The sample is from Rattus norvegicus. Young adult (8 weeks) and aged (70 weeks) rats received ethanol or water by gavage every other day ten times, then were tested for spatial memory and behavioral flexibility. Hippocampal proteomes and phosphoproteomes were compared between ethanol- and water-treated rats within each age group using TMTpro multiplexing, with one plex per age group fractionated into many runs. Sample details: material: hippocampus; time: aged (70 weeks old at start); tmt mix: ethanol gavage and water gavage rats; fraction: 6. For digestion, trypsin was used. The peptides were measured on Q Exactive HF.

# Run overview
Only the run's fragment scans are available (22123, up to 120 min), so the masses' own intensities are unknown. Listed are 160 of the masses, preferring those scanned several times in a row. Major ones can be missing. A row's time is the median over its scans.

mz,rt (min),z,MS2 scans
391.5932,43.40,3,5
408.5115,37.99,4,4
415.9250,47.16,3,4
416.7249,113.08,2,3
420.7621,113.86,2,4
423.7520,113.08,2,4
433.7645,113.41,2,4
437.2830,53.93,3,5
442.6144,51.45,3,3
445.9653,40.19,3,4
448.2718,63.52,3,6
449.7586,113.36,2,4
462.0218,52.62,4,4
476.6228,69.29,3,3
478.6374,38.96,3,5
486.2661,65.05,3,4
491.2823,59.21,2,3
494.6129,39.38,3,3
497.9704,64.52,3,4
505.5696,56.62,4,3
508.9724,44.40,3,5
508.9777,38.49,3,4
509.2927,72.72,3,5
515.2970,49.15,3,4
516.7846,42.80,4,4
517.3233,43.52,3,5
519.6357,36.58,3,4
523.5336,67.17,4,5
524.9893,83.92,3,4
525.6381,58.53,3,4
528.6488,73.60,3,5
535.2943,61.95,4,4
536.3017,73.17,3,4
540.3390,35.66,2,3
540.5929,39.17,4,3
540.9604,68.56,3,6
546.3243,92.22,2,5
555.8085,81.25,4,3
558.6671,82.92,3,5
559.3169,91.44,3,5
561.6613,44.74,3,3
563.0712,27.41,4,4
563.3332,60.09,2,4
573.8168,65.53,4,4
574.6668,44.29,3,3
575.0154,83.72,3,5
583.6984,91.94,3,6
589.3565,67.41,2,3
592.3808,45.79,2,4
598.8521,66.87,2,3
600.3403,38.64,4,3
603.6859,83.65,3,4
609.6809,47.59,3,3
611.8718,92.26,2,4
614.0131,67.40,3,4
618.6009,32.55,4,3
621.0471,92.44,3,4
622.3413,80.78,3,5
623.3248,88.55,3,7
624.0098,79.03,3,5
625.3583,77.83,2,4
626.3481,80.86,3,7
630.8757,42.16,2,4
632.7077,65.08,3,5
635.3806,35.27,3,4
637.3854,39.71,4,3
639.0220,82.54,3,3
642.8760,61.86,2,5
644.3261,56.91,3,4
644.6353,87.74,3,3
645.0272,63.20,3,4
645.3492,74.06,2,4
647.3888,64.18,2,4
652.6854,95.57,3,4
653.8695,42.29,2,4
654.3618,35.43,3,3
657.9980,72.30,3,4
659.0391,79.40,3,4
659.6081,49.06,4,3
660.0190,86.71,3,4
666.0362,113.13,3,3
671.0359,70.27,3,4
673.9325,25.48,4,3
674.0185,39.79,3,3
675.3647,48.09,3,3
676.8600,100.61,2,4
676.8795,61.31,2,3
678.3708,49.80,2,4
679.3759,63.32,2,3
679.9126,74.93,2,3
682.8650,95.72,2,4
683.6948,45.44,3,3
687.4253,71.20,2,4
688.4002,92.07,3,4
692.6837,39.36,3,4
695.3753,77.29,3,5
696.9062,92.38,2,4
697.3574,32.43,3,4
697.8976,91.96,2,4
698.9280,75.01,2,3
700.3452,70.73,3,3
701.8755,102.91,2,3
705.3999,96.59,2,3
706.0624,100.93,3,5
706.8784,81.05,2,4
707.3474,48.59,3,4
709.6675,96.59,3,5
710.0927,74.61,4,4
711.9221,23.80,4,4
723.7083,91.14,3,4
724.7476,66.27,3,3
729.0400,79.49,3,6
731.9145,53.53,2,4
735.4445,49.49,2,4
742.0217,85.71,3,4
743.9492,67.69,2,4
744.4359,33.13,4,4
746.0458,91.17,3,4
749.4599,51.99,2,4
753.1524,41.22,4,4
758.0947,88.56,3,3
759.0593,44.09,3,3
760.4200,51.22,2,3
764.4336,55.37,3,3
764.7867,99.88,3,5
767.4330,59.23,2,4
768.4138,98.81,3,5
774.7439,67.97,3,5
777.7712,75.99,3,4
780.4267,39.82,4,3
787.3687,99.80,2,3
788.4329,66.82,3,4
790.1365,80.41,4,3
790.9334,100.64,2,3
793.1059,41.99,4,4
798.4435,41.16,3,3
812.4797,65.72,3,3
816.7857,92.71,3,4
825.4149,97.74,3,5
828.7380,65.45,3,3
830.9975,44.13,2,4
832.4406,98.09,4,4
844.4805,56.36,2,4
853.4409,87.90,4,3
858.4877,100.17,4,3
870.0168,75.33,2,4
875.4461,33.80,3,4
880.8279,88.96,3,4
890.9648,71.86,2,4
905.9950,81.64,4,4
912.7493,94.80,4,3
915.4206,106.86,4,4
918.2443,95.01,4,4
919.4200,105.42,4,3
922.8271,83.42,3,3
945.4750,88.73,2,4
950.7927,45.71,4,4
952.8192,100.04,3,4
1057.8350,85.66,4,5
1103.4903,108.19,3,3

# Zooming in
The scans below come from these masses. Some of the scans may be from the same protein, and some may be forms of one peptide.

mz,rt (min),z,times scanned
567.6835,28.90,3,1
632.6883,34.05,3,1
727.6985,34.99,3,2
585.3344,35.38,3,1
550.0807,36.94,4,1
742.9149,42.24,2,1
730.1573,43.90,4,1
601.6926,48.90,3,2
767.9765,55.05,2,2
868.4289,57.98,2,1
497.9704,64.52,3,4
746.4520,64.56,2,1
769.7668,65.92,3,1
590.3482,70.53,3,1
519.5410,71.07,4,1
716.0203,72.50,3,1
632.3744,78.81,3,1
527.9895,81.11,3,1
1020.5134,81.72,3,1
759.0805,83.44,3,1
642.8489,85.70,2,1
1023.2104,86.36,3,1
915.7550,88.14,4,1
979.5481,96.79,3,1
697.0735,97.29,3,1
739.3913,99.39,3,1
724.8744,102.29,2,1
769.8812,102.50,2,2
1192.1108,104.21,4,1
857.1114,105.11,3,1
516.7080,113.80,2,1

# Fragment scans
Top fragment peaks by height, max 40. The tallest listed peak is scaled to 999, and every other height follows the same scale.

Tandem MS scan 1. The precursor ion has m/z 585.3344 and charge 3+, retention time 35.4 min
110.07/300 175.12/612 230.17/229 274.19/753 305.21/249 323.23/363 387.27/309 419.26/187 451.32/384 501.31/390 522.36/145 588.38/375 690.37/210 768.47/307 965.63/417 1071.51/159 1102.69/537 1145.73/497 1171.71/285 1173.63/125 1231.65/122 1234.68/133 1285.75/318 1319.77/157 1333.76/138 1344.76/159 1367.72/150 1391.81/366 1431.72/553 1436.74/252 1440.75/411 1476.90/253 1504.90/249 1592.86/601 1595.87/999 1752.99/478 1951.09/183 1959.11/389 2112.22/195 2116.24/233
Ions assigned: 175.12 y1 +R, 274.19 y2 +V, 387.27 y3 +I, 501.31 y4 +N, 965.63 b3 +[TMTpro]-K[TMTpro]LD, 1102.69 b4 +H, 1367.72 b6 +C[Trioxidation]N, 110.07 imm. H, 305.21 cleaved tag
Top candidate: [TMTpro]-K[TMTpro]LDHC[Trioxidation]NIVR
Match confidence: 0.90
From: Glycogen synthase kinase-3 beta (Gsk3b, P18266) (or a close relative)

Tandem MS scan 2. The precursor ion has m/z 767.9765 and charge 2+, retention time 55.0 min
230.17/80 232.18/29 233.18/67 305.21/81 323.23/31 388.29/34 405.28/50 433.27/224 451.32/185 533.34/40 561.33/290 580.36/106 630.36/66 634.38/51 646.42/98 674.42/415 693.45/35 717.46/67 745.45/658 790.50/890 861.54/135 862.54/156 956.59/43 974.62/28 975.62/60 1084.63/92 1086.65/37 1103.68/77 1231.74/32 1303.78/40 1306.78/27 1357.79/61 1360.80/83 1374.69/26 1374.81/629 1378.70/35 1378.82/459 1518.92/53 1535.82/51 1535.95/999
Ions assigned: 451.32 y1 +K[TMTpro], 580.36 y2 +E, 693.45 y3 +L, 790.50 y4 +P, 861.54 y5 +A, 974.62 y6 +L, 433.27 b1 +[TMTpro]-Q, 561.33 b2 +Q, 674.42 b3 +L, 745.45 b4 +A, 1084.63 b7 +PLE, 405.28 a1, 533.34 a2, 646.42 a3, 717.46 a4, 305.21 cleaved tag
Top candidate: [TMTpro]-QQLAPLEK[TMTpro]
Match confidence: 0.99
From: Calcium uniporter protein (Mcu, A6K3V1)

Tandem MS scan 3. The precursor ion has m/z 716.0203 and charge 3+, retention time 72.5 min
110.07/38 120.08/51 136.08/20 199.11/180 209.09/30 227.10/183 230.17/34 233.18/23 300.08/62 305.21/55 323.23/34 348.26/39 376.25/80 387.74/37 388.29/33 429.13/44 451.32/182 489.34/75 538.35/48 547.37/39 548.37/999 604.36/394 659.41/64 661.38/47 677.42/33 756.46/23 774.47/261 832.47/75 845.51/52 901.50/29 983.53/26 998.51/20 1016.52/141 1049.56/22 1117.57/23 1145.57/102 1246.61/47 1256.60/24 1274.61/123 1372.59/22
Ions assigned: 451.32 y1 +K[TMTpro], 548.37 y2 +P, 677.42 y3 +E, 774.47 y4 +P, 387.74 y4²⁺, 376.25 b1 +[TMTpro]-A, 489.34 b2 +L, 604.36 b3 +D, 832.47 b5 +ID, 1372.59 b9, 659.41 y3-H2O, 756.46 y4-H2O, 901.50 b6-H3PO4, 1016.52 b7-H3PO4, 1145.57 b8-H3PO4, 1274.61 b9-H3PO4, 348.26 a1, 199.11 internal EP-CO, 209.09 internal EP-H2O, 227.10 internal EP, 305.21 cleaved tag
Top candidate: [TMTpro]-ALDIDS[Phospho]DEEPEPK[TMTpro]
Match confidence: 0.98
From: Rho guanine nucleotide exchange factor 26 (Arhgef26, D4A1D2)

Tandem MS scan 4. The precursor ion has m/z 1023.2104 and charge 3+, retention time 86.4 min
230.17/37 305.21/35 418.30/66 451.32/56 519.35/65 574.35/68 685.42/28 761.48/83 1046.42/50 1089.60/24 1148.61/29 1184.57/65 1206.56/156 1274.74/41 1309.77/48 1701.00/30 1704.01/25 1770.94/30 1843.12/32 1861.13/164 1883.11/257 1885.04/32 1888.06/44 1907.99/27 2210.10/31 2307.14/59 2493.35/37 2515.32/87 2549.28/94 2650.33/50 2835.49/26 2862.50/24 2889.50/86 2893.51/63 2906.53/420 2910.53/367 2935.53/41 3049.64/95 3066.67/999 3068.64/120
Ions assigned: 451.32 y1 +K[TMTpro], 761.48 y4 +PNV, 1274.74 y8, 1770.94 y12, 1907.99 y13 +H, 2210.10 y16 +AC[Carbamidomethyl]A, 2549.28 y19 +PLE, 2650.33 y20 +T, 418.30 b1 +[TMTpro]-L, 519.35 b2 +T, 1089.60 b7, 2307.14 b17, 305.21 cleaved tag
Top candidate: [TMTpro]-LTPLEAC[Carbamidomethyl]AHSFFDELRDPNVK[TMTpro]
Match confidence: 0.90
From: Glycogen synthase kinase-3 beta (Gsk3b, P18266)

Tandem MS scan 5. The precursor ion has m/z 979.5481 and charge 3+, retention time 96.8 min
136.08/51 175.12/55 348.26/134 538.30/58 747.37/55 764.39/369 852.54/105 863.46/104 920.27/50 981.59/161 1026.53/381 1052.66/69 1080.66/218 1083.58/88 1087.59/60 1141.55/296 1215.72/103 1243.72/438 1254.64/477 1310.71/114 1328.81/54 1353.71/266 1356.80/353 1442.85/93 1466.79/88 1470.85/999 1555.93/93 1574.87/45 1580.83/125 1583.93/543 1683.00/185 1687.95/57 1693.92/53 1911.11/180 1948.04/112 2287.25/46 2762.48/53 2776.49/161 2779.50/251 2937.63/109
Ions assigned: 175.12 y1 +R, 538.30 y4 +TVY, 764.39 y6 +PE, 863.46 y7 +V, 1026.53 y8 +Y, 1141.55 y9 +D, 1254.64 y10 +L, 1353.71 y11 +V, 1466.79 y12 +L, 1580.83 y13 +N, 1693.92 y14 +L, 852.54 b2 +[TMTpro]-K[TMTpro]D, 981.59 b3 +E, 1080.66 b4 +V, 1243.72 b5 +Y, 1356.80 b6 +L, 1470.85 b7 +N, 1583.93 b8 +L, 1683.00 b9 +V, 1911.11 b11 +LD, 747.37 y6-NH3, 1052.66 a4, 1215.72 a5, 1328.81 a6, 1442.85 a7, 1555.93 a8, 136.08 imm. Y
Top candidate: [TMTpro]-K[TMTpro]DEVYLNLVLDYVPETVYR
Match confidence: 0.99
From: Glycogen synthase kinase-3 beta (Gsk3b, P18266)

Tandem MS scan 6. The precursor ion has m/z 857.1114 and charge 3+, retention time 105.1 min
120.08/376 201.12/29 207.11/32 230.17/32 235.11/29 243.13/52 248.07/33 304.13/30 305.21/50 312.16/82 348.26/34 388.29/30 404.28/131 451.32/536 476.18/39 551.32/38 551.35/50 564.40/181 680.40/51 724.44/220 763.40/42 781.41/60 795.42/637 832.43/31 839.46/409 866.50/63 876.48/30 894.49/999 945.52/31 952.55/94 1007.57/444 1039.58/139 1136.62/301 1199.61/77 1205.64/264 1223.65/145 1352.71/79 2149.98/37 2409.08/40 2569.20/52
Ions assigned: 451.32 y1 +K[TMTpro], 564.40 y2 +I, 724.44 y3 +C[Carbamidomethyl], 839.46 y4 +D, 952.55 y5 +I, 1039.58 y6 +S, 1199.61 y7 +C[Carbamidomethyl], 404.28 b1 +[TMTpro]-V, 551.35 b2 +F, 680.40 b3 +E, 795.42 b4 +D, 894.49 b5 +V, 1007.57 b6 +L, 1136.62 b7 +E, 1223.65 b8 +S, 876.48 b5-H2O, 1205.64 b8-H2O, 1352.71 b9-H2O, 866.50 a5, 201.12 internal SI, 207.11 internal SF-CO, 235.11 internal SF, 243.13 internal LE, 248.07 internal C[Carbamidomethyl]S, 476.18 internal C[Carbamidomethyl]SID, 120.08 imm. F, 305.21 cleaved tag
Top candidate: [TMTpro]-VFEDVLESFC[Carbamidomethyl]SIDC[Carbamidomethyl]IK[TMTpro]
Match confidence: 0.99
From: PAX3 and PAX7 binding protein 1 (Paxbp1, D4A8C8)

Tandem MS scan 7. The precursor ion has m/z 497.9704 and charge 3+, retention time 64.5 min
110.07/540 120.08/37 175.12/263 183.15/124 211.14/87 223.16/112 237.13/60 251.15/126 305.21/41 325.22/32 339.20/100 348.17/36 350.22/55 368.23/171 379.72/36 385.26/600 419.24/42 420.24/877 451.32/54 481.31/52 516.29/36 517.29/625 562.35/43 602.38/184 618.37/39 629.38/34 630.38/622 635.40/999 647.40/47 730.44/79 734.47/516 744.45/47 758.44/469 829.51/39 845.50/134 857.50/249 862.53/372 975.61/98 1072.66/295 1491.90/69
Ions assigned: 175.12 y1 +R, 385.26 y3 +PL, 635.40 y5 +HL, 734.47 y6 +V, 862.53 y7 +Q, 975.61 y8 +L, 1072.66 y9 +P, 420.24 b1 +[TMTpro]-D, 517.29 b2 +P, 630.38 b3 +L, 758.44 b4 +Q, 857.50 b5 +V, 368.23 y3-NH3, 481.31 y4-NH3, 618.37 y5-NH3, 845.50 y7-NH3, 602.38 a3, 730.44 a4, 829.51 a5, 1491.90 precursor, 183.15 internal PL-CO, 211.14 internal PL, 223.16 internal HL-CO, 237.13 internal VH, 251.15 internal HL, 339.20 internal PLQ, 350.22 internal VHL, 110.07 imm. H, 305.21 cleaved tag
Top candidate: [TMTpro]-DPLQVHLPLR
Match confidence: 0.99
From: Calcium uniporter protein (Mcu, A6K3V1)

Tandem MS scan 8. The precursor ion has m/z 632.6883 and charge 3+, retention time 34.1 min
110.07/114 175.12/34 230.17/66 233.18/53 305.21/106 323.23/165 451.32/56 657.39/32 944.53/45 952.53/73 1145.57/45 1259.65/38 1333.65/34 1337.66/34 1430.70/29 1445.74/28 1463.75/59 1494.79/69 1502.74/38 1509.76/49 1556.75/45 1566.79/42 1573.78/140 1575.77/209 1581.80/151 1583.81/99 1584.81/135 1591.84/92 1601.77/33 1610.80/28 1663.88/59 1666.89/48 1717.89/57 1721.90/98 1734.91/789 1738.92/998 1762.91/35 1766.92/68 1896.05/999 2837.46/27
Ions assigned: 451.32 y1 +K[TMTpro], 952.53 y6, 1494.79 y11, 657.39 b4, 944.53 b6 +MR, 1445.74 b11, 1896.05 precursor, 305.21 cleaved tag
Top candidate: [TMTpro]-PPASMRPSTSEK[TMTpro]
Match confidence: 0.75
From: Ankyrin-3 (Ank3, O70511), if the peptide is right

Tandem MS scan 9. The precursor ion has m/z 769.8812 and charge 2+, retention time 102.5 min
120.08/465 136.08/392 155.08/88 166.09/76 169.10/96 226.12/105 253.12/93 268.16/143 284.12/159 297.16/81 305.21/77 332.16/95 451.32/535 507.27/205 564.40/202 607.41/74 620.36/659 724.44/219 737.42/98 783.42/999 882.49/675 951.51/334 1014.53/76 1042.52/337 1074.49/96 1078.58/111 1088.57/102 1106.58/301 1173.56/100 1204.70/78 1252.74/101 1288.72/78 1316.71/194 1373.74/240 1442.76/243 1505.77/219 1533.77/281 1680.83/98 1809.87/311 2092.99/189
Ions assigned: 166.09 y1 +F, 253.12 y2 +S, 507.27 b2 +[TMTpro]-SD, 620.36 b3 +I, 783.42 b4 +Y, 882.49 b5 +V, 1042.52 b6 +C[Carbamidomethyl], 1173.56 b7 +M, 1014.53 a6, 120.08 imm. F, 136.08 imm. Y, 305.21 cleaved tag
Top candidate: [TMTpro]-SDIYVC[Carbamidomethyl]MISF
Match confidence: 0.99
From: Rab GDP dissociation inhibitor beta (Gdi2, P50399)

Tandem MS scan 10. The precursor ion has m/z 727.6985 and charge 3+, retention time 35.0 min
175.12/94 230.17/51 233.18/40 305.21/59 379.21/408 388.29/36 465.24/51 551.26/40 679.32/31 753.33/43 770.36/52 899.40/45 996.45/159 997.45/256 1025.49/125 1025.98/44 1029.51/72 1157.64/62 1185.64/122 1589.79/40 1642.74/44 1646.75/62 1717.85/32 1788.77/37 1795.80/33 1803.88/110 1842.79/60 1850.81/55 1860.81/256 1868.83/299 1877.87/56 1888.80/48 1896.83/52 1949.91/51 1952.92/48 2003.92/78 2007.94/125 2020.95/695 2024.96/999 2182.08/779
Ions assigned: 175.12 y1 +R, 379.21 y3 +GF, 551.26 y5 +GD, 679.32 y6 +Q, 899.40 y8 +GY, 996.45 y9 +P, 465.24 b1 +[TMTpro]-C[Carbamidomethyl], 753.33 b3 +QC[Carbamidomethyl], 1185.64 b4 +K[TMTpro], 1157.64 a4, 305.21 cleaved tag
Top candidate: [TMTpro]-C[Carbamidomethyl]QC[Carbamidomethyl]K[TMTpro]PGYQGDGFR
Match confidence: 0.99
From: Nidogen 1 (Nid1, F1LM84)

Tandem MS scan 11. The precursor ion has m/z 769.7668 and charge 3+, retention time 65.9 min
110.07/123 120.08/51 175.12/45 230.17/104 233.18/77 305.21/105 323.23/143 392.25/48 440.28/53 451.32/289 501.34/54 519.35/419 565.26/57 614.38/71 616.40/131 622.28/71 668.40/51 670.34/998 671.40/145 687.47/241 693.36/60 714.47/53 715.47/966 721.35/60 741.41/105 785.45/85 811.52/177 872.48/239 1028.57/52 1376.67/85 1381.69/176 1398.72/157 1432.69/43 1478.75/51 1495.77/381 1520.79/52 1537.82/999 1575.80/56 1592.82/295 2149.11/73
Ions assigned: 451.32 y1 +K[TMTpro], 614.38 y2 +Y, 671.40 y3 +G, 785.45 y4 +N, 872.48 y5 +S, 1028.57 y7 +GV, 1398.72 y11, 1495.77 y12 +P, 1592.82 y13 +P, 519.35 b2 +[TMTpro]-TI, 616.40 b3 +P, 715.47 b4 +V, 1381.69 y11-NH3, 1478.75 y12-NH3, 1575.80 y13-NH3, 501.34 b2-H2O, 687.47 a4, 565.26 internal PPPSGE, 305.21 cleaved tag
Top candidate: [TMTpro]-TIPVPPPSGEGVSNGYK[TMTpro]
Match confidence: 0.99
From: Ankyrin-3 (Ank3, O70511)

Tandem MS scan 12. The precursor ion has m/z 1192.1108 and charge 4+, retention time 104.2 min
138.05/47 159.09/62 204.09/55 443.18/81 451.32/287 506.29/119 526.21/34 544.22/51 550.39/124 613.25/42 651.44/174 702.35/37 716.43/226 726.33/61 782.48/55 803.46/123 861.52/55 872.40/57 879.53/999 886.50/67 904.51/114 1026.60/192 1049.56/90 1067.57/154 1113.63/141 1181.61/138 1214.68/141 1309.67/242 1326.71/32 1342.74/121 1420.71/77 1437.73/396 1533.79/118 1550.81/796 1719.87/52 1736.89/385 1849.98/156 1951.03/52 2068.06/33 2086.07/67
Ions assigned: 451.32 y1 +K[TMTpro], 550.39 y2 +V, 651.44 y3 +T, 782.48 y4 +M, 879.53 y5 +P, 1026.60 y6 +F, 1113.63 y7 +S, 1214.68 y8 +T, 1342.74 y9 +Q, 2086.07 y16, 506.29 b2 +[TMTpro]-SN, 716.43 b4 +PL, 803.46 b5 +S, 904.51 b6 +T, 1067.57 b7 +Y, 1181.61 b8 +N, 1309.67 b9 +Q, 1437.73 b10 +Q, 1550.81 b11 +L, 1736.89 b12 +W, 1849.98 b13 +L, 1951.03 b14 +T, 861.52 y5-H2O, 2068.06 y16-H2O, 886.50 b6-H2O, 1049.56 b7-H2O, 1420.71 b10-NH3, 1533.79 b11-NH3, 1719.87 b12-NH3, 443.18 internal EPSE, 544.22 internal PSEET, 159.09 imm. W
Top candidate: [TMTpro]-SNPLSTYNQQLWLTC[Carbamidomethyl]VVELEPSEETSIQTSFPMTVK[TMTpro]
Match confidence: 0.99
From: Transmembrane protein 181 (Tmem181, A0A8I6GD86)

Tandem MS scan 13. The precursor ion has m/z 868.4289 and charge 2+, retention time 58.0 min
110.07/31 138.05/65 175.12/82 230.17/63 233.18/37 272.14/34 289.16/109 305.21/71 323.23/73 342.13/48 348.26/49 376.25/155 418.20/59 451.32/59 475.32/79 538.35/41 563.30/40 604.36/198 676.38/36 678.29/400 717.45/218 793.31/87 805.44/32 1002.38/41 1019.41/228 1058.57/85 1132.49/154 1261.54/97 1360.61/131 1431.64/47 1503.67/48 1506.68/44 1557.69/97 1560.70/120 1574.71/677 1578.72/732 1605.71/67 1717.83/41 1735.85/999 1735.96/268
Ions assigned: 175.12 y1 +R, 289.16 y2 +N, 418.20 y3 +E, 678.29 y5 +ME, 793.31 y6 +D, 1019.41 y8 +PE, 1132.49 y9 +L, 1261.54 y10 +E, 1360.61 y11 +V, 376.25 b1 +[TMTpro]-A, 475.32 b2 +V, 604.36 b3 +E, 717.45 b4 +L, 1058.57 b7 +PED, 272.14 y2-NH3, 1002.38 y8-NH3, 348.26 a1, 1735.85 precursor, 342.13 internal PED, 305.21 cleaved tag
Top candidate: [TMTpro]-AVELPEDMEENR
Match confidence: 0.99
From: Tudor and KH domain-containing protein (Tdrkh, A6K2Q7)

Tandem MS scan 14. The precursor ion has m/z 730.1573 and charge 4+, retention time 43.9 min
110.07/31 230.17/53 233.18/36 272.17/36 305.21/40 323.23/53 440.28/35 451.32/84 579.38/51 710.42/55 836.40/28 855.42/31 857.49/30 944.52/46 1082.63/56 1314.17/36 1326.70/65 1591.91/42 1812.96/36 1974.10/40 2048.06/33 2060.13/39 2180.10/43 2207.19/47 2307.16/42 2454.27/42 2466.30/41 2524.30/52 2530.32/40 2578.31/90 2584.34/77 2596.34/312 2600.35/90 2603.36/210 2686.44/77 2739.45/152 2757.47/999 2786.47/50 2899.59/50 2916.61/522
Ions assigned: 451.32 y1 +K[TMTpro], 579.38 y2 +Q, 710.42 y3 +M, 857.49 y4 +F, 944.52 y5 +S, 1591.91 y8 +K[TMTpro]SQ, 1082.63 b4, 1326.70 b6 +ED, 1974.10 b9 +K[TMTpro]SQ, 305.21 cleaved tag
Top candidate: [TMTpro]-K[TMTpro]TEDEDK[TMTpro]SQSFMQK[TMTpro]
Match confidence: 0.90
From: Hsp90 co-chaperone Cdc37-like 1 (Cdc37l1, Q5XIC3)

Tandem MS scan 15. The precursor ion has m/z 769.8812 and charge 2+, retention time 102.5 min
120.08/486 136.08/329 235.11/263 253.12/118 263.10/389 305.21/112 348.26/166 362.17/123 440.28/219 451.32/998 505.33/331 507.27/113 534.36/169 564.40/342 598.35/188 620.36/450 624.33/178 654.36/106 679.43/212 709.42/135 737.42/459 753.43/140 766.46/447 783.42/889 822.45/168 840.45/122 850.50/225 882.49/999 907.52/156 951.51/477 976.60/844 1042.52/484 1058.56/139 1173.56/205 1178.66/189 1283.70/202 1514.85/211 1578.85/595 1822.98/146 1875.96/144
The same precursor as scan 9 and at about the same time. Recurring here: scan 9's b2, b3, b4, b5, b6, b7 and y2.
Ions assigned: 253.12 y2 +SF, 507.27 b2 +[TMTpro]-SD, 620.36 b3 +I, 783.42 b4 +Y, 882.49 b5 +V, 1042.52 b6 +C[Carbamidomethyl], 1173.56 b7 +M, 235.11 y2-H2O, 120.08 imm. F, 136.08 imm. Y, 305.21 cleaved tag
Top candidate: [TMTpro]-SDIYVC[Carbamidomethyl]MISF
Match confidence: 0.99
From: Rab GDP dissociation inhibitor beta (Gdi2, P50399)

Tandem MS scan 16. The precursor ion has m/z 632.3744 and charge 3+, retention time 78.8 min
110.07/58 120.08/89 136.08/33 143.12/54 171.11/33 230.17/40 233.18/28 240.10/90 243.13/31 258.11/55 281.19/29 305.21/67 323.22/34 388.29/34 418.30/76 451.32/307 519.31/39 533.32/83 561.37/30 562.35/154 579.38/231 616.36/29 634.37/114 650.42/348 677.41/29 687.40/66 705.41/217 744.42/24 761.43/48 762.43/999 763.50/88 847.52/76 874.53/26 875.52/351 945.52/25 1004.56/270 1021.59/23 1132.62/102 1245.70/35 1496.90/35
Ions assigned: 451.32 y1 +K[TMTpro], 579.38 y2 +Q, 650.42 y3 +A, 763.50 y4 +L, 418.30 b1 +[TMTpro]-L, 533.32 b2 +D, 634.37 b3 +T, 705.41 b4 +A, 762.43 b5 +G, 875.52 b6 +L, 1004.56 b7 +E, 1132.62 b8 +Q, 1245.70 b9 +L, 561.37 y2-H2O, 562.35 y2-NH3, 874.53 y5-NH3, 616.36 b3-H2O, 687.40 b4-H2O, 744.42 b5-H2O, 677.41 a4, 847.52 a6, 143.12 internal GL-CO, 171.11 internal GL, 240.10 internal EQ-H2O, 243.13 internal LE, 258.11 internal EQ, 305.21 cleaved tag
Top candidate: [TMTpro]-LDTAGLEQLAQK[TMTpro]
Match confidence: 0.99
From: Alanine--tRNA ligase, mitochondrial (Aars2, D3ZX08)

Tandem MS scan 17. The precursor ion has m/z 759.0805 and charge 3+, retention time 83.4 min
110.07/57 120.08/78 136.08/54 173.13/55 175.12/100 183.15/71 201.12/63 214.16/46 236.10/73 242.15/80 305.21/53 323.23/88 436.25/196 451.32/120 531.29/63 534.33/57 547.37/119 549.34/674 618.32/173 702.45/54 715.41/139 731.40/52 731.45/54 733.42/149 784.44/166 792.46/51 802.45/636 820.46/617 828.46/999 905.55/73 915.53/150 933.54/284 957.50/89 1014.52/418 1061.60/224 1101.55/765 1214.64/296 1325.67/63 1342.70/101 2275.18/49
Ions assigned: 175.12 y1 +R, 531.29 y5, 618.32 y6 +S, 731.40 y7 +L, 828.46 y8 +P, 957.50 y9 +E, 1014.52 y10 +G, 1101.55 y11 +S, 1214.64 y12 +I, 1342.70 y13 +Q, 436.25 b1 +[TMTpro]-M, 549.34 b2 +L, 733.42 b4 +PS, 820.46 b5 +S, 933.54 b6 +I, 1061.60 b7 +Q, 1325.67 y13-NH3, 715.41 b4-H2O, 802.45 b5-H2O, 915.53 b6-H2O, 792.46 a5, 905.55 a6, 173.13 internal SI-CO, 201.12 internal SI, 214.16 internal IQ-CO, 242.15 internal IQ, 305.21 cleaved tag
Top candidate: [TMTpro]-MLPSSIQISGEPLSGAEVR
Match confidence: 0.99
From: Leucine-rich repeat-containing protein 73 (Lrrc73, Q587K4)

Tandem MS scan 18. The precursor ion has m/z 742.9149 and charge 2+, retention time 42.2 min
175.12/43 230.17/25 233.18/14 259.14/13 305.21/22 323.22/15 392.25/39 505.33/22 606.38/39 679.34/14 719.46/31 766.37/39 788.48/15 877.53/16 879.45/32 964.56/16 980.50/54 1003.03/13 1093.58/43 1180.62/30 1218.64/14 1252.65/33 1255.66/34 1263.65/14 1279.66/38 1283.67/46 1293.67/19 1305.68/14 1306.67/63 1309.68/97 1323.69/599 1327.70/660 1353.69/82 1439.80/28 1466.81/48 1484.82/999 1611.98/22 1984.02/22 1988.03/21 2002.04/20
Ions assigned: 175.12 y1 +R, 679.34 y7, 766.37 y8 +S, 879.45 y9 +I, 980.50 y10 +T, 1093.58 y11 +L, 392.25 b1 +[TMTpro]-S, 505.33 b2 +L, 606.38 b3 +T, 719.46 b4 +I, 877.53 b6 +SA, 964.56 b7 +S, 259.14 y2-NH3, 788.48 b5-H2O, 1484.82 precursor, 305.21 cleaved tag
Top candidate: [TMTpro]-SLTISASGSTTR
Match confidence: 0.90
From: DmX-like protein 1 (Dmxl1, A0A8I5ZU67)

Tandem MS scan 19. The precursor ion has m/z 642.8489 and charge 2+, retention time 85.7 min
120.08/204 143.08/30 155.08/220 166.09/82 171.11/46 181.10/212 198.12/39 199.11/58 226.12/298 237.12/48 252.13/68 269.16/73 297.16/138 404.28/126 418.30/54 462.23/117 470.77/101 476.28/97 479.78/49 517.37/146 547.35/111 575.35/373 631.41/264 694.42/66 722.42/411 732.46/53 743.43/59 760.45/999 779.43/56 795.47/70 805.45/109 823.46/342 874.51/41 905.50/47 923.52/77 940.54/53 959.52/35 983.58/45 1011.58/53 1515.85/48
Ions assigned: 166.09 y1 +F, 237.12 y2 +A, 462.23 y5 +PGA, 476.28 b3 +[TMTpro]-GGG, 575.35 b4 +V, 722.42 b5 +F, 823.46 b6 +T, 805.45 b6-H2O, 959.52 b8-H2O, 547.35 a4, 694.42 a5, 795.47 a6, 226.12 internal PGA, 297.16 internal PGAA, 120.08 imm. F
Top candidate: [TMTpro]-GGGVFTPGAAF
Match confidence: 0.99
From: Saccharopine dehydrogenase-like oxidoreductase (Sccpdh, Q6AY30)

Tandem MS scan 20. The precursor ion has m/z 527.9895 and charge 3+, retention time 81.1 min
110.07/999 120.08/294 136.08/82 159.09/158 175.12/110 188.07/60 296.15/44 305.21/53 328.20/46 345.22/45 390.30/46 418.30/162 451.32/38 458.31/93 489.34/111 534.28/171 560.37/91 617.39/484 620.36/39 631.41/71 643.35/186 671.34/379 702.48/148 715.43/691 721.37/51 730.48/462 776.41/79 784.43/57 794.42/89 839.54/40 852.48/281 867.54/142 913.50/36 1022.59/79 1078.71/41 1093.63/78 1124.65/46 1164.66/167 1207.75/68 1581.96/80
Ions assigned: 175.12 y1 +R, 345.22 y3 +GL, 458.31 y4 +L, 715.43 y6 +WA, 852.48 y7 +H, 1022.59 y9 +GL, 1093.63 y10 +A, 1164.66 y11 +A, 418.30 b1 +[TMTpro]-L, 489.34 b2 +A, 560.37 b3 +A, 617.39 b4 +G, 730.48 b5 +L, 867.54 b6 +H, 1124.65 b8 +WA, 328.20 y3-NH3, 390.30 a1, 702.48 a5, 839.54 a6, 1581.96 precursor, 110.07 imm. H, 159.09 imm. W, 305.21 cleaved tag
Top candidate: [TMTpro]-LAAGLHWALGLR
Match confidence: 0.99
From: Protein C-mannosyl-transferase DPY19L1 (Dpy19l1, D4AD75)

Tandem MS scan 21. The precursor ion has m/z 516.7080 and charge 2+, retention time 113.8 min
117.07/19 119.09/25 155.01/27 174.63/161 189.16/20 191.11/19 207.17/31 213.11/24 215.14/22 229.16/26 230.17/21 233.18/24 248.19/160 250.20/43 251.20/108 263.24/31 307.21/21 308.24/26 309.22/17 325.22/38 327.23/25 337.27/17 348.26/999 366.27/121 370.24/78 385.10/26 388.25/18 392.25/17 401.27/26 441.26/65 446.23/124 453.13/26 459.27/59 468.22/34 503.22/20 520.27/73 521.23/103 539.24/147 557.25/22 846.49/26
Ions assigned: -
Top candidate: unidentified

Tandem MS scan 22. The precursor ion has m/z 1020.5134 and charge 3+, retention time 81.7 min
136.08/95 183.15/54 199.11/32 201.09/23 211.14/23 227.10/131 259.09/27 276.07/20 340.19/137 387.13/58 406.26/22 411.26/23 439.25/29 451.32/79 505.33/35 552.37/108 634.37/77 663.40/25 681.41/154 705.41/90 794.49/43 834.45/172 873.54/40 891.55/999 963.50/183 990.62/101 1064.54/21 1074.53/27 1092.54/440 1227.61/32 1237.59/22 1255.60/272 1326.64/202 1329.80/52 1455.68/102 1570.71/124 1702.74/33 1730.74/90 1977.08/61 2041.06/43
Ions assigned: 451.32 y1 +K[TMTpro], 552.37 y2 +T, 681.41 y3 +E, 794.49 y4 +I, 891.55 y5 +P, 990.62 y6 +V, 1329.80 y9 +PEL, 406.26 b1 +[TMTpro]-T, 505.33 b2 +V, 634.37 b3 +E, 705.41 b4 +A, 834.45 b5 +E, 963.50 b6 +E, 1092.54 b7 +E, 1255.60 b8 +Y, 1326.64 b9 +A, 1455.68 b10 +E, 1570.71 b11 +D, 1730.74 b12 +C[Carbamidomethyl], 663.40 y3-H2O, 873.54 y5-H2O, 1074.53 b7-H2O, 1237.59 b8-H2O, 1064.54 a7, 1227.61 a8, 1702.74 a12, 183.15 internal PI-CO, 199.11 internal PE-CO, 201.09 internal EA, 211.14 internal PI, 227.10 internal PE, 259.09 internal EE, 276.07 internal DC[Carbamidomethyl], 340.19 internal PEL, 387.13 internal C[Carbamidomethyl]PE, 439.25 internal PELV, 136.08 imm. Y
Top candidate: [TMTpro]-TVEAEEEYAEDC[Carbamidomethyl]PELVPIETK[TMTpro]
Match confidence: 0.99
From: COBW domain containing 1, isoform CRA_a (Zng1a, A6I0R1)

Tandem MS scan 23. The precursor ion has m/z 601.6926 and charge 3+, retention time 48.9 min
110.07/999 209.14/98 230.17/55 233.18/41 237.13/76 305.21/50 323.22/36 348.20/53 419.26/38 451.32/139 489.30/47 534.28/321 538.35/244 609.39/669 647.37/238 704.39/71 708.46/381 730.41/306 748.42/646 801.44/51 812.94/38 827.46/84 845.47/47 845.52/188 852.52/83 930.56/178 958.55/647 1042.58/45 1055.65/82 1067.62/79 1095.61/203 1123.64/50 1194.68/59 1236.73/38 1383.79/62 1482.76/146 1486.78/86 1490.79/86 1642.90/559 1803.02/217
Ions assigned: 451.32 y1 +K[TMTpro], 538.35 y2 +S, 609.39 y3 +A, 708.46 y4 +V, 845.52 y5 +H, 1055.65 y7 +PL, 419.26 b1 +[TMTpro]-N, 534.28 b2 +D, 647.37 b3 +I, 748.42 b4 +T, 845.47 b5 +P, 958.55 b6 +L, 1095.61 b7 +H, 1194.68 b8 +V, 730.41 b4-H2O, 827.46 b5-H2O, 930.56 a6, 1067.62 a7, 209.14 internal HV-CO, 237.13 internal HV, 348.20 internal PLH, 110.07 imm. H, 305.21 cleaved tag
Top candidate: [TMTpro]-NDITPLHVASK[TMTpro]
Match confidence: 0.99
From: Ankyrin-3 (Ank3, O70511)

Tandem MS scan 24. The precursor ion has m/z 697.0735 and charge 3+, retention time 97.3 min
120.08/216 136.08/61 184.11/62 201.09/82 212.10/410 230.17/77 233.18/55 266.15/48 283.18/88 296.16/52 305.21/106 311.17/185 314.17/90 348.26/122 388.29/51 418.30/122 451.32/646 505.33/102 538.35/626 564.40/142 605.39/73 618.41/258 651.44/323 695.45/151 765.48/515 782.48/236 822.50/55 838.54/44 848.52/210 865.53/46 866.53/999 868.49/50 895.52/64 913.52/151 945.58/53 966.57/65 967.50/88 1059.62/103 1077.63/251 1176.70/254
Ions assigned: 451.32 y1 +K[TMTpro], 538.35 y2 +S, 651.44 y3 +I, 782.48 y4 +M, 913.52 y5 +M, 418.30 b1 +[TMTpro]-L, 505.33 b2 +S, 618.41 b3 +I, 765.48 b4 +F, 866.53 b5 +T, 1077.63 b7 +PN, 1176.70 b8 +V, 848.52 b5-H2O, 945.58 b6-H2O, 1059.62 b7-H2O, 838.54 a5, 184.11 internal PN-CO, 212.10 internal PN, 311.17 internal PNV, 120.08 imm. F, 305.21 cleaved tag
Top candidate: [TMTpro]-LSIFTPNVMMISK[TMTpro]
Match confidence: 0.99
From: DmX-like protein 1 (Dmxl1, A0A8I5ZU67)

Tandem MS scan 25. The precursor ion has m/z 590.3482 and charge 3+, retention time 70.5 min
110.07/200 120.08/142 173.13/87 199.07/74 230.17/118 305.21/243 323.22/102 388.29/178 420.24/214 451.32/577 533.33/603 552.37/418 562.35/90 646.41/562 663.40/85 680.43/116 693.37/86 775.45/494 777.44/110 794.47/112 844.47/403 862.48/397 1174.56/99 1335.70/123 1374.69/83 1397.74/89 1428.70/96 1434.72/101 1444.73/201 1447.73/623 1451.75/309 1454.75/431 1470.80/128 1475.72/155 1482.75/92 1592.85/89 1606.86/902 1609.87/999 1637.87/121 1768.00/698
Ions assigned: 451.32 y1 +K[TMTpro], 552.37 y2 +T, 680.43 y3 +Q, 794.47 y4 +N, 420.24 b1 +[TMTpro]-D, 533.33 b2 +L, 646.41 b3 +I, 775.45 b4 +E, 862.48 b5 +S, 663.40 y3-NH3, 777.44 y4-NH3, 844.47 b5-H2O, 305.21 cleaved tag
Top candidate: [TMTpro]-DLIESLNQTK[TMTpro]
Match confidence: 0.99
From: Cytoplasmic dynein 2 heavy chain 1 (Dync2h1, Q9JJ79)

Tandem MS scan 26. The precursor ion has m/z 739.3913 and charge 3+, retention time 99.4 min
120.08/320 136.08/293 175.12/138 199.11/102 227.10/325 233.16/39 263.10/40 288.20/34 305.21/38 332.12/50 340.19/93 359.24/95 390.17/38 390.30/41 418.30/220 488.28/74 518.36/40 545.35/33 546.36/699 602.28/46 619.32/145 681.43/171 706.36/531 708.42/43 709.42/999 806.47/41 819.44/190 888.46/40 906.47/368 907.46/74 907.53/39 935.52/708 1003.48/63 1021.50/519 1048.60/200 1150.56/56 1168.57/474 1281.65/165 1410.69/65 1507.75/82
Ions assigned: 175.12 y1 +R, 288.20 y2 +L, 359.24 y3 +A, 488.28 y4 +E, 619.32 y5 +M, 706.36 y6 +S, 819.44 y7 +L, 906.47 y8 +S, 1021.50 y9 +D, 1168.57 y10 +F, 1281.65 y11 +L, 1410.69 y12 +E, 1507.75 y13 +P, 418.30 b1 +[TMTpro]-L, 546.36 b2 +Q, 709.42 b3 +Y, 806.47 b4 +P, 935.52 b5 +E, 1048.60 b6 +L, 888.46 y8-H2O, 1003.48 y9-H2O, 1150.56 y10-H2O, 390.30 a1, 518.36 a2, 681.43 a3, 199.11 internal PE-CO, 227.10 internal PE, 263.10 internal FD, 332.12 internal MEA, 340.19 internal PEL, 390.17 internal YPE, 602.28 internal PELFD, 120.08 imm. F, 136.08 imm. Y, 305.21 cleaved tag
Top candidate: [TMTpro]-LQYPELFDSLSMEALR
Match confidence: 0.99
From: Retinaldehyde-binding protein 1 (Rlbp1, A6JC48)

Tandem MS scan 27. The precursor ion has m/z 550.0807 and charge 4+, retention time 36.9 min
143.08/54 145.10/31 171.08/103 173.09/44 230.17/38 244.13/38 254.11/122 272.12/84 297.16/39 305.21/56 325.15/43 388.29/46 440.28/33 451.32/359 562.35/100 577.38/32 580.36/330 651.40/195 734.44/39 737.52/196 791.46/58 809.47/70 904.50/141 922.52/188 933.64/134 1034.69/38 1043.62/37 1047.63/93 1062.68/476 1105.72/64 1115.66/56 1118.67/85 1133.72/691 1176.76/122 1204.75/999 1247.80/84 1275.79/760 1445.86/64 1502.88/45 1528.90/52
Ions assigned: 451.32 y1 +K[TMTpro], 580.36 y2 +E, 651.40 y3 +A, 809.47 y5 +GT, 922.52 y6 +P[Oxidation], 737.52 b1 +[TMTpro]-K[TMTpro], 933.64 b3 +PV, 1062.68 b4 +E, 1133.72 b5 +A, 1204.75 b6 +A, 1275.79 b7 +A, 1445.86 b9 +P[Oxidation]G, 562.35 y2-H2O, 734.44 y4-H2O, 791.46 y5-H2O, 904.50 y6-H2O, 1528.90 b10-H2O, 1034.69 a4, 1105.72 a5, 1176.76 a6, 1247.80 a7, 143.08 internal AA, 145.10 internal TA-CO, 171.08 internal P[Oxidation]G, 173.09 internal TA, 254.11 internal EAA-H2O, 272.12 internal EAA, 305.21 cleaved tag
Top candidate: [TMTpro]-K[TMTpro]PVEAAAP[Oxidation]GTAEK[TMTpro]
Match confidence: 0.75
From: Serpin H1 (Serpinh1, P29457), if the peptide is right

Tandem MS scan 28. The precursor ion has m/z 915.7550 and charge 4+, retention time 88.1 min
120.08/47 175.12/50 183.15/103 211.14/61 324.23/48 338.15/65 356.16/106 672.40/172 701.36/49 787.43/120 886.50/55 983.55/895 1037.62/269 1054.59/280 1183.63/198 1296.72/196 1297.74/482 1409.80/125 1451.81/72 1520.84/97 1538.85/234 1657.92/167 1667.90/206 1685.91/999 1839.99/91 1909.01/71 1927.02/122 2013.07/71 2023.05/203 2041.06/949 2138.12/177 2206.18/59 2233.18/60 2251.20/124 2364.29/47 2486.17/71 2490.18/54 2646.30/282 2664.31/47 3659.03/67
Ions assigned: 175.12 y1 +R, 672.40 y6, 787.43 y7 +D, 886.50 y8 +V, 983.55 y9 +P, 1054.59 y10 +A, 1183.63 y11 +E, 1296.72 y12 +L, 1409.80 y13 +L, 1037.62 b4, 1297.74 b6 +PY, 1451.81 b8 +PG, 1538.85 b9 +S, 1685.91 b10 +F, 1839.99 b12 +PG, 1927.02 b13 +S, 2041.06 b14 +N, 2138.12 b15 +P, 2251.20 b16 +I, 2364.29 b17 +L, 1520.84 b9-H2O, 1667.90 b10-H2O, 1909.01 b13-H2O, 2023.05 b14-H2O, 2233.18 b16-H2O, 1657.92 a10, 2013.07 a14, 183.15 internal PI-CO, 211.14 internal PI, 324.23 internal PIL, 356.16 internal PGSN, 120.08 imm. F
Top candidate: [TMTpro]-NEGK[TMTpro]PYPGSFPGSNPILLEAPVDSSPLIR
Match confidence: 0.99
From: Human immunodeficiency virus type I enhancer-binding protein 2 homolog (Hivep2, Q00900)

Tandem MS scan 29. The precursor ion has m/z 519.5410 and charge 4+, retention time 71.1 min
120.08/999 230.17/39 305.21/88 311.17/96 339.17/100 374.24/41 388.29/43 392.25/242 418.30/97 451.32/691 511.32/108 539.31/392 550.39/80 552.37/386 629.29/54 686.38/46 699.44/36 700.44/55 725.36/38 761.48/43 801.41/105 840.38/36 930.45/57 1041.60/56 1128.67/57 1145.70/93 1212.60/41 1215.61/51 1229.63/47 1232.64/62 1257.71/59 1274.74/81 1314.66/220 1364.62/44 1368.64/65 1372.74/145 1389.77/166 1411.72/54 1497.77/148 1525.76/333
Compared with scan 4, this peptide measures about 992.47 Da lighter. Recurring here: scan 4's y1, y4 and y8. Moved by the same mass: scan 4's b17 to 1314.66 (b8 here).
Ions assigned: 451.32 y1 +K[TMTpro], 550.39 y2 +V, 761.48 y4 +PN, 1145.70 y7 +LRD, 1274.74 y8 +E, 1389.77 y9 +D, 392.25 b1 +[TMTpro]-S, 539.31 b2 +F, 686.38 b3 +F, 801.41 b4 +D, 930.45 b5 +E, 1314.66 b8 +LRD, 1411.72 b9 +P, 1525.76 b10 +N, 1128.67 y7-NH3, 1257.71 y8-NH3, 1372.74 y9-NH3, 511.32 a2, 1497.77 a10, 311.17 internal PNV, 120.08 imm. F, 305.21 cleaved tag
Top candidate: [TMTpro]-SFFDELRDPNVK[TMTpro]
Match confidence: 0.99
From: Glycogen synthase kinase-3 beta (Gsk3b, P18266)

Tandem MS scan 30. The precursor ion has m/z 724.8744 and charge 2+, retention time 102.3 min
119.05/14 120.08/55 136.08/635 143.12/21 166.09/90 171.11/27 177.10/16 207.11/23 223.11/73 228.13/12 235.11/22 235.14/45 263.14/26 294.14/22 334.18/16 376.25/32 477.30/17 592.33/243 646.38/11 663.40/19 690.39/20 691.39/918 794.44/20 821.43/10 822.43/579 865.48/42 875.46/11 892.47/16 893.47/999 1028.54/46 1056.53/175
Ions assigned: 166.09 y1 +F, 223.11 y2 +G, 294.14 y3 +A, 376.25 b1 +[TMTpro]-A, 477.30 b2 +T, 592.33 b3 +D, 691.39 b4 +V, 822.43 b5 +M, 893.47 b6 +A, 1056.53 b7 +Y, 875.46 b6-H2O, 663.40 a4, 794.44 a5, 865.48 a6, 1028.54 a7, 143.12 internal VA-CO, 171.11 internal VA, 207.11 internal AY-CO, 228.13 internal VAG, 235.11 internal AY, 235.14 internal YV-CO, 263.14 internal YV, 334.18 internal AYV, 120.08 imm. F, 136.08 imm. Y
Top candidate: [TMTpro]-ATDVMAYVAGF
Match confidence: 0.99
From: Oxaloacetate tautomerase Fahd2a, mitochondrial (Fahd2a, B2RYW9)

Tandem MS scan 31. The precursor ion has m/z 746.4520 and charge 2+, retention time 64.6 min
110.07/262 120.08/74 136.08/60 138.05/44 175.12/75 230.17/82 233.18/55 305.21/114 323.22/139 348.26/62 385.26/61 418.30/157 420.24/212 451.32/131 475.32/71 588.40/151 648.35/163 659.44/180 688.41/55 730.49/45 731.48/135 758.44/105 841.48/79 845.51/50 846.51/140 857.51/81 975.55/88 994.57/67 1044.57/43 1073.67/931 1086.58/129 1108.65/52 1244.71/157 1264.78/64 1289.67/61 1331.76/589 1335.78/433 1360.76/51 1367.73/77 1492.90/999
Same neutral mass as scan 7, at another charge and at about the same time. Shared peaks include scan 7's b1, b4, b5, y1 and y3.
Ions assigned: 175.12 y1 +R, 385.26 y3 +PL, 420.24 b1 +[TMTpro]-D, 758.44 b4 +PLQ, 857.51 b5 +V, 994.57 b6 +H, 845.51 y7-NH3, 110.07 imm. H, 305.21 cleaved tag
Top candidate: [TMTpro]-DPLQVHLPLR
Match confidence: 0.90
From: Calcium uniporter protein (Mcu, A6K3V1)

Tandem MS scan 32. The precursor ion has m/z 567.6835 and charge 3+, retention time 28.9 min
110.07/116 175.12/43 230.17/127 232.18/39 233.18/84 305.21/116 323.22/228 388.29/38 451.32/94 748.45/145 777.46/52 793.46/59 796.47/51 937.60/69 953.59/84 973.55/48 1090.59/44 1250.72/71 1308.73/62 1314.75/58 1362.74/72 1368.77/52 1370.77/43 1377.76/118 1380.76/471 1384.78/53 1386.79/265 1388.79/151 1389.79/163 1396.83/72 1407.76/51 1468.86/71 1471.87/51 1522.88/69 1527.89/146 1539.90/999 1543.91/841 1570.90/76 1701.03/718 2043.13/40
Ions assigned: 451.32 y1 +K[TMTpro], 748.45 y4 +PAE, 953.59 b3 +[TMTpro]-SK[TMTpro]E, 1250.72 b6 +PAE, 1701.03 precursor, 305.21 cleaved tag
Top candidate: [TMTpro]-SK[TMTpro]EPAEK[TMTpro]
Match confidence: 0.75
From: Neuronal tyrosine-phosphorylated phosphoinositide-3-kinase adaptor 2 (Nyap2, A0A8I5ZK71), if the peptide is right

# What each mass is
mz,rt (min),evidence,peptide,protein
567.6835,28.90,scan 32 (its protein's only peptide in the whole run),[TMTpro]-SK[TMTpro]EPAEK[TMTpro] (uncertain),"Nyap2, if the peptide is right (rests on one peptide)"
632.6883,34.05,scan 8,[TMTpro]-PPASMRPSTSEK[TMTpro] (uncertain),"Ank3, if the peptide is right"
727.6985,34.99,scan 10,[TMTpro]-C[Carbamidomethyl]QC[Carbamidomethyl]K[TMTpro]PGYQGDGFR,Nid1
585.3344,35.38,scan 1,[TMTpro]-K[TMTpro]LDHC[Trioxidation]NIVR,Gsk3b (or a close relative)
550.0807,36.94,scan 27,[TMTpro]-K[TMTpro]PVEAAAP[Oxidation]GTAEK[TMTpro] (uncertain),"Serpinh1, if the peptide is right"
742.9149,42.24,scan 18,[TMTpro]-SLTISASGSTTR,Dmxl1
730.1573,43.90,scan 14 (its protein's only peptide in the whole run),[TMTpro]-K[TMTpro]TEDEDK[TMTpro]SQSFMQK[TMTpro],Cdc37l1 (rests on one peptide)
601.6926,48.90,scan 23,[TMTpro]-NDITPLHVASK[TMTpro],Ank3
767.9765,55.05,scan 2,[TMTpro]-QQLAPLEK[TMTpro],Mcu
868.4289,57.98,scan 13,[TMTpro]-AVELPEDMEENR,Tdrkh
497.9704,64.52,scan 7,[TMTpro]-DPLQVHLPLR,Mcu
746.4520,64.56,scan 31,[TMTpro]-DPLQVHLPLR,Mcu
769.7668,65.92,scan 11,[TMTpro]-TIPVPPPSGEGVSNGYK[TMTpro],Ank3
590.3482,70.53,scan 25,[TMTpro]-DLIESLNQTK[TMTpro],Dync2h1
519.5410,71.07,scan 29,[TMTpro]-SFFDELRDPNVK[TMTpro],Gsk3b
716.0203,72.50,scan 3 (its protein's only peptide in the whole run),[TMTpro]-ALDIDS[Phospho]DEEPEPK[TMTpro],Arhgef26 (rests on one peptide)
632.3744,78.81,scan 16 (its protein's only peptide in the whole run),[TMTpro]-LDTAGLEQLAQK[TMTpro],Aars2 (rests on one peptide)
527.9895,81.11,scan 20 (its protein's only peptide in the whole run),[TMTpro]-LAAGLHWALGLR,Dpy19l1 (rests on one peptide)
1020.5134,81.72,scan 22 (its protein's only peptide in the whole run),[TMTpro]-TVEAEEEYAEDC[Carbamidomethyl]PELVPIETK[TMTpro],Zng1a (rests on one peptide)
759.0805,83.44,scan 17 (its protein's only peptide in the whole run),[TMTpro]-MLPSSIQISGEPLSGAEVR,Lrrc73 (rests on one peptide)
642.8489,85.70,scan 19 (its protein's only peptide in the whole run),[TMTpro]-GGGVFTPGAAF,Sccpdh (rests on one peptide)
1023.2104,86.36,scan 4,[TMTpro]-LTPLEAC[Carbamidomethyl]AHSFFDELRDPNVK[TMTpro],Gsk3b
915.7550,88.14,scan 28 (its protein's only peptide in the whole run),[TMTpro]-NEGK[TMTpro]PYPGSFPGSNPILLEAPVDSSPLIR,Hivep2 (rests on one peptide)
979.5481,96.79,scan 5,[TMTpro]-K[TMTpro]DEVYLNLVLDYVPETVYR,Gsk3b
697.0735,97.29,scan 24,[TMTpro]-LSIFTPNVMMISK[TMTpro],Dmxl1
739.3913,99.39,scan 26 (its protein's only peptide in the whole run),[TMTpro]-LQYPELFDSLSMEALR,Rlbp1 (rests on one peptide)
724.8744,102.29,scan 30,[TMTpro]-ATDVMAYVAGF,Fahd2a
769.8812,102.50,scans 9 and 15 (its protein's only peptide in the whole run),[TMTpro]-SDIYVC[Carbamidomethyl]MISF,Gdi2 (rests on one peptide)
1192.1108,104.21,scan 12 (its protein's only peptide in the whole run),[TMTpro]-SNPLSTYNQQLWLTC[Carbamidomethyl]VVELEPSEETSIQTSFPMTVK[TMTpro],Tmem181 (rests on one peptide)
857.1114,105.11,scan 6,[TMTpro]-VFEDVLESFC[Carbamidomethyl]SIDC[Carbamidomethyl]IK[TMTpro],Paxbp1
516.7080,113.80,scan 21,unlabelled,-

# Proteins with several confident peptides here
- Scans 1, 4, 5 and 29: 4 peptides of Glycogen synthase kinase-3 beta (Gsk3b, P18266). These scans cover residues 103-111, 123-141 and 329-349 of its 420 residues. 1 of the peptides could also come from a close relative.
- Scans 2, 7 and 31: 2 peptides of Calcium uniporter protein (Mcu, A6K3V1). These scans cover residues 211-218 and 335-344 of its 350 residues.
- Scans 11 and 23: 2 peptides of Ankyrin-3 (Ank3, O70511). These scans cover residues 275-285 and 1227-1243 of its 2622 residues. Scan 8 may belong here too.
- Scans 18 and 24: 2 peptides of DmX-like protein 1 (Dmxl1, A0A8I5ZU67). These scans cover residues 590-602 and 1373-1384 of its 3064 residues.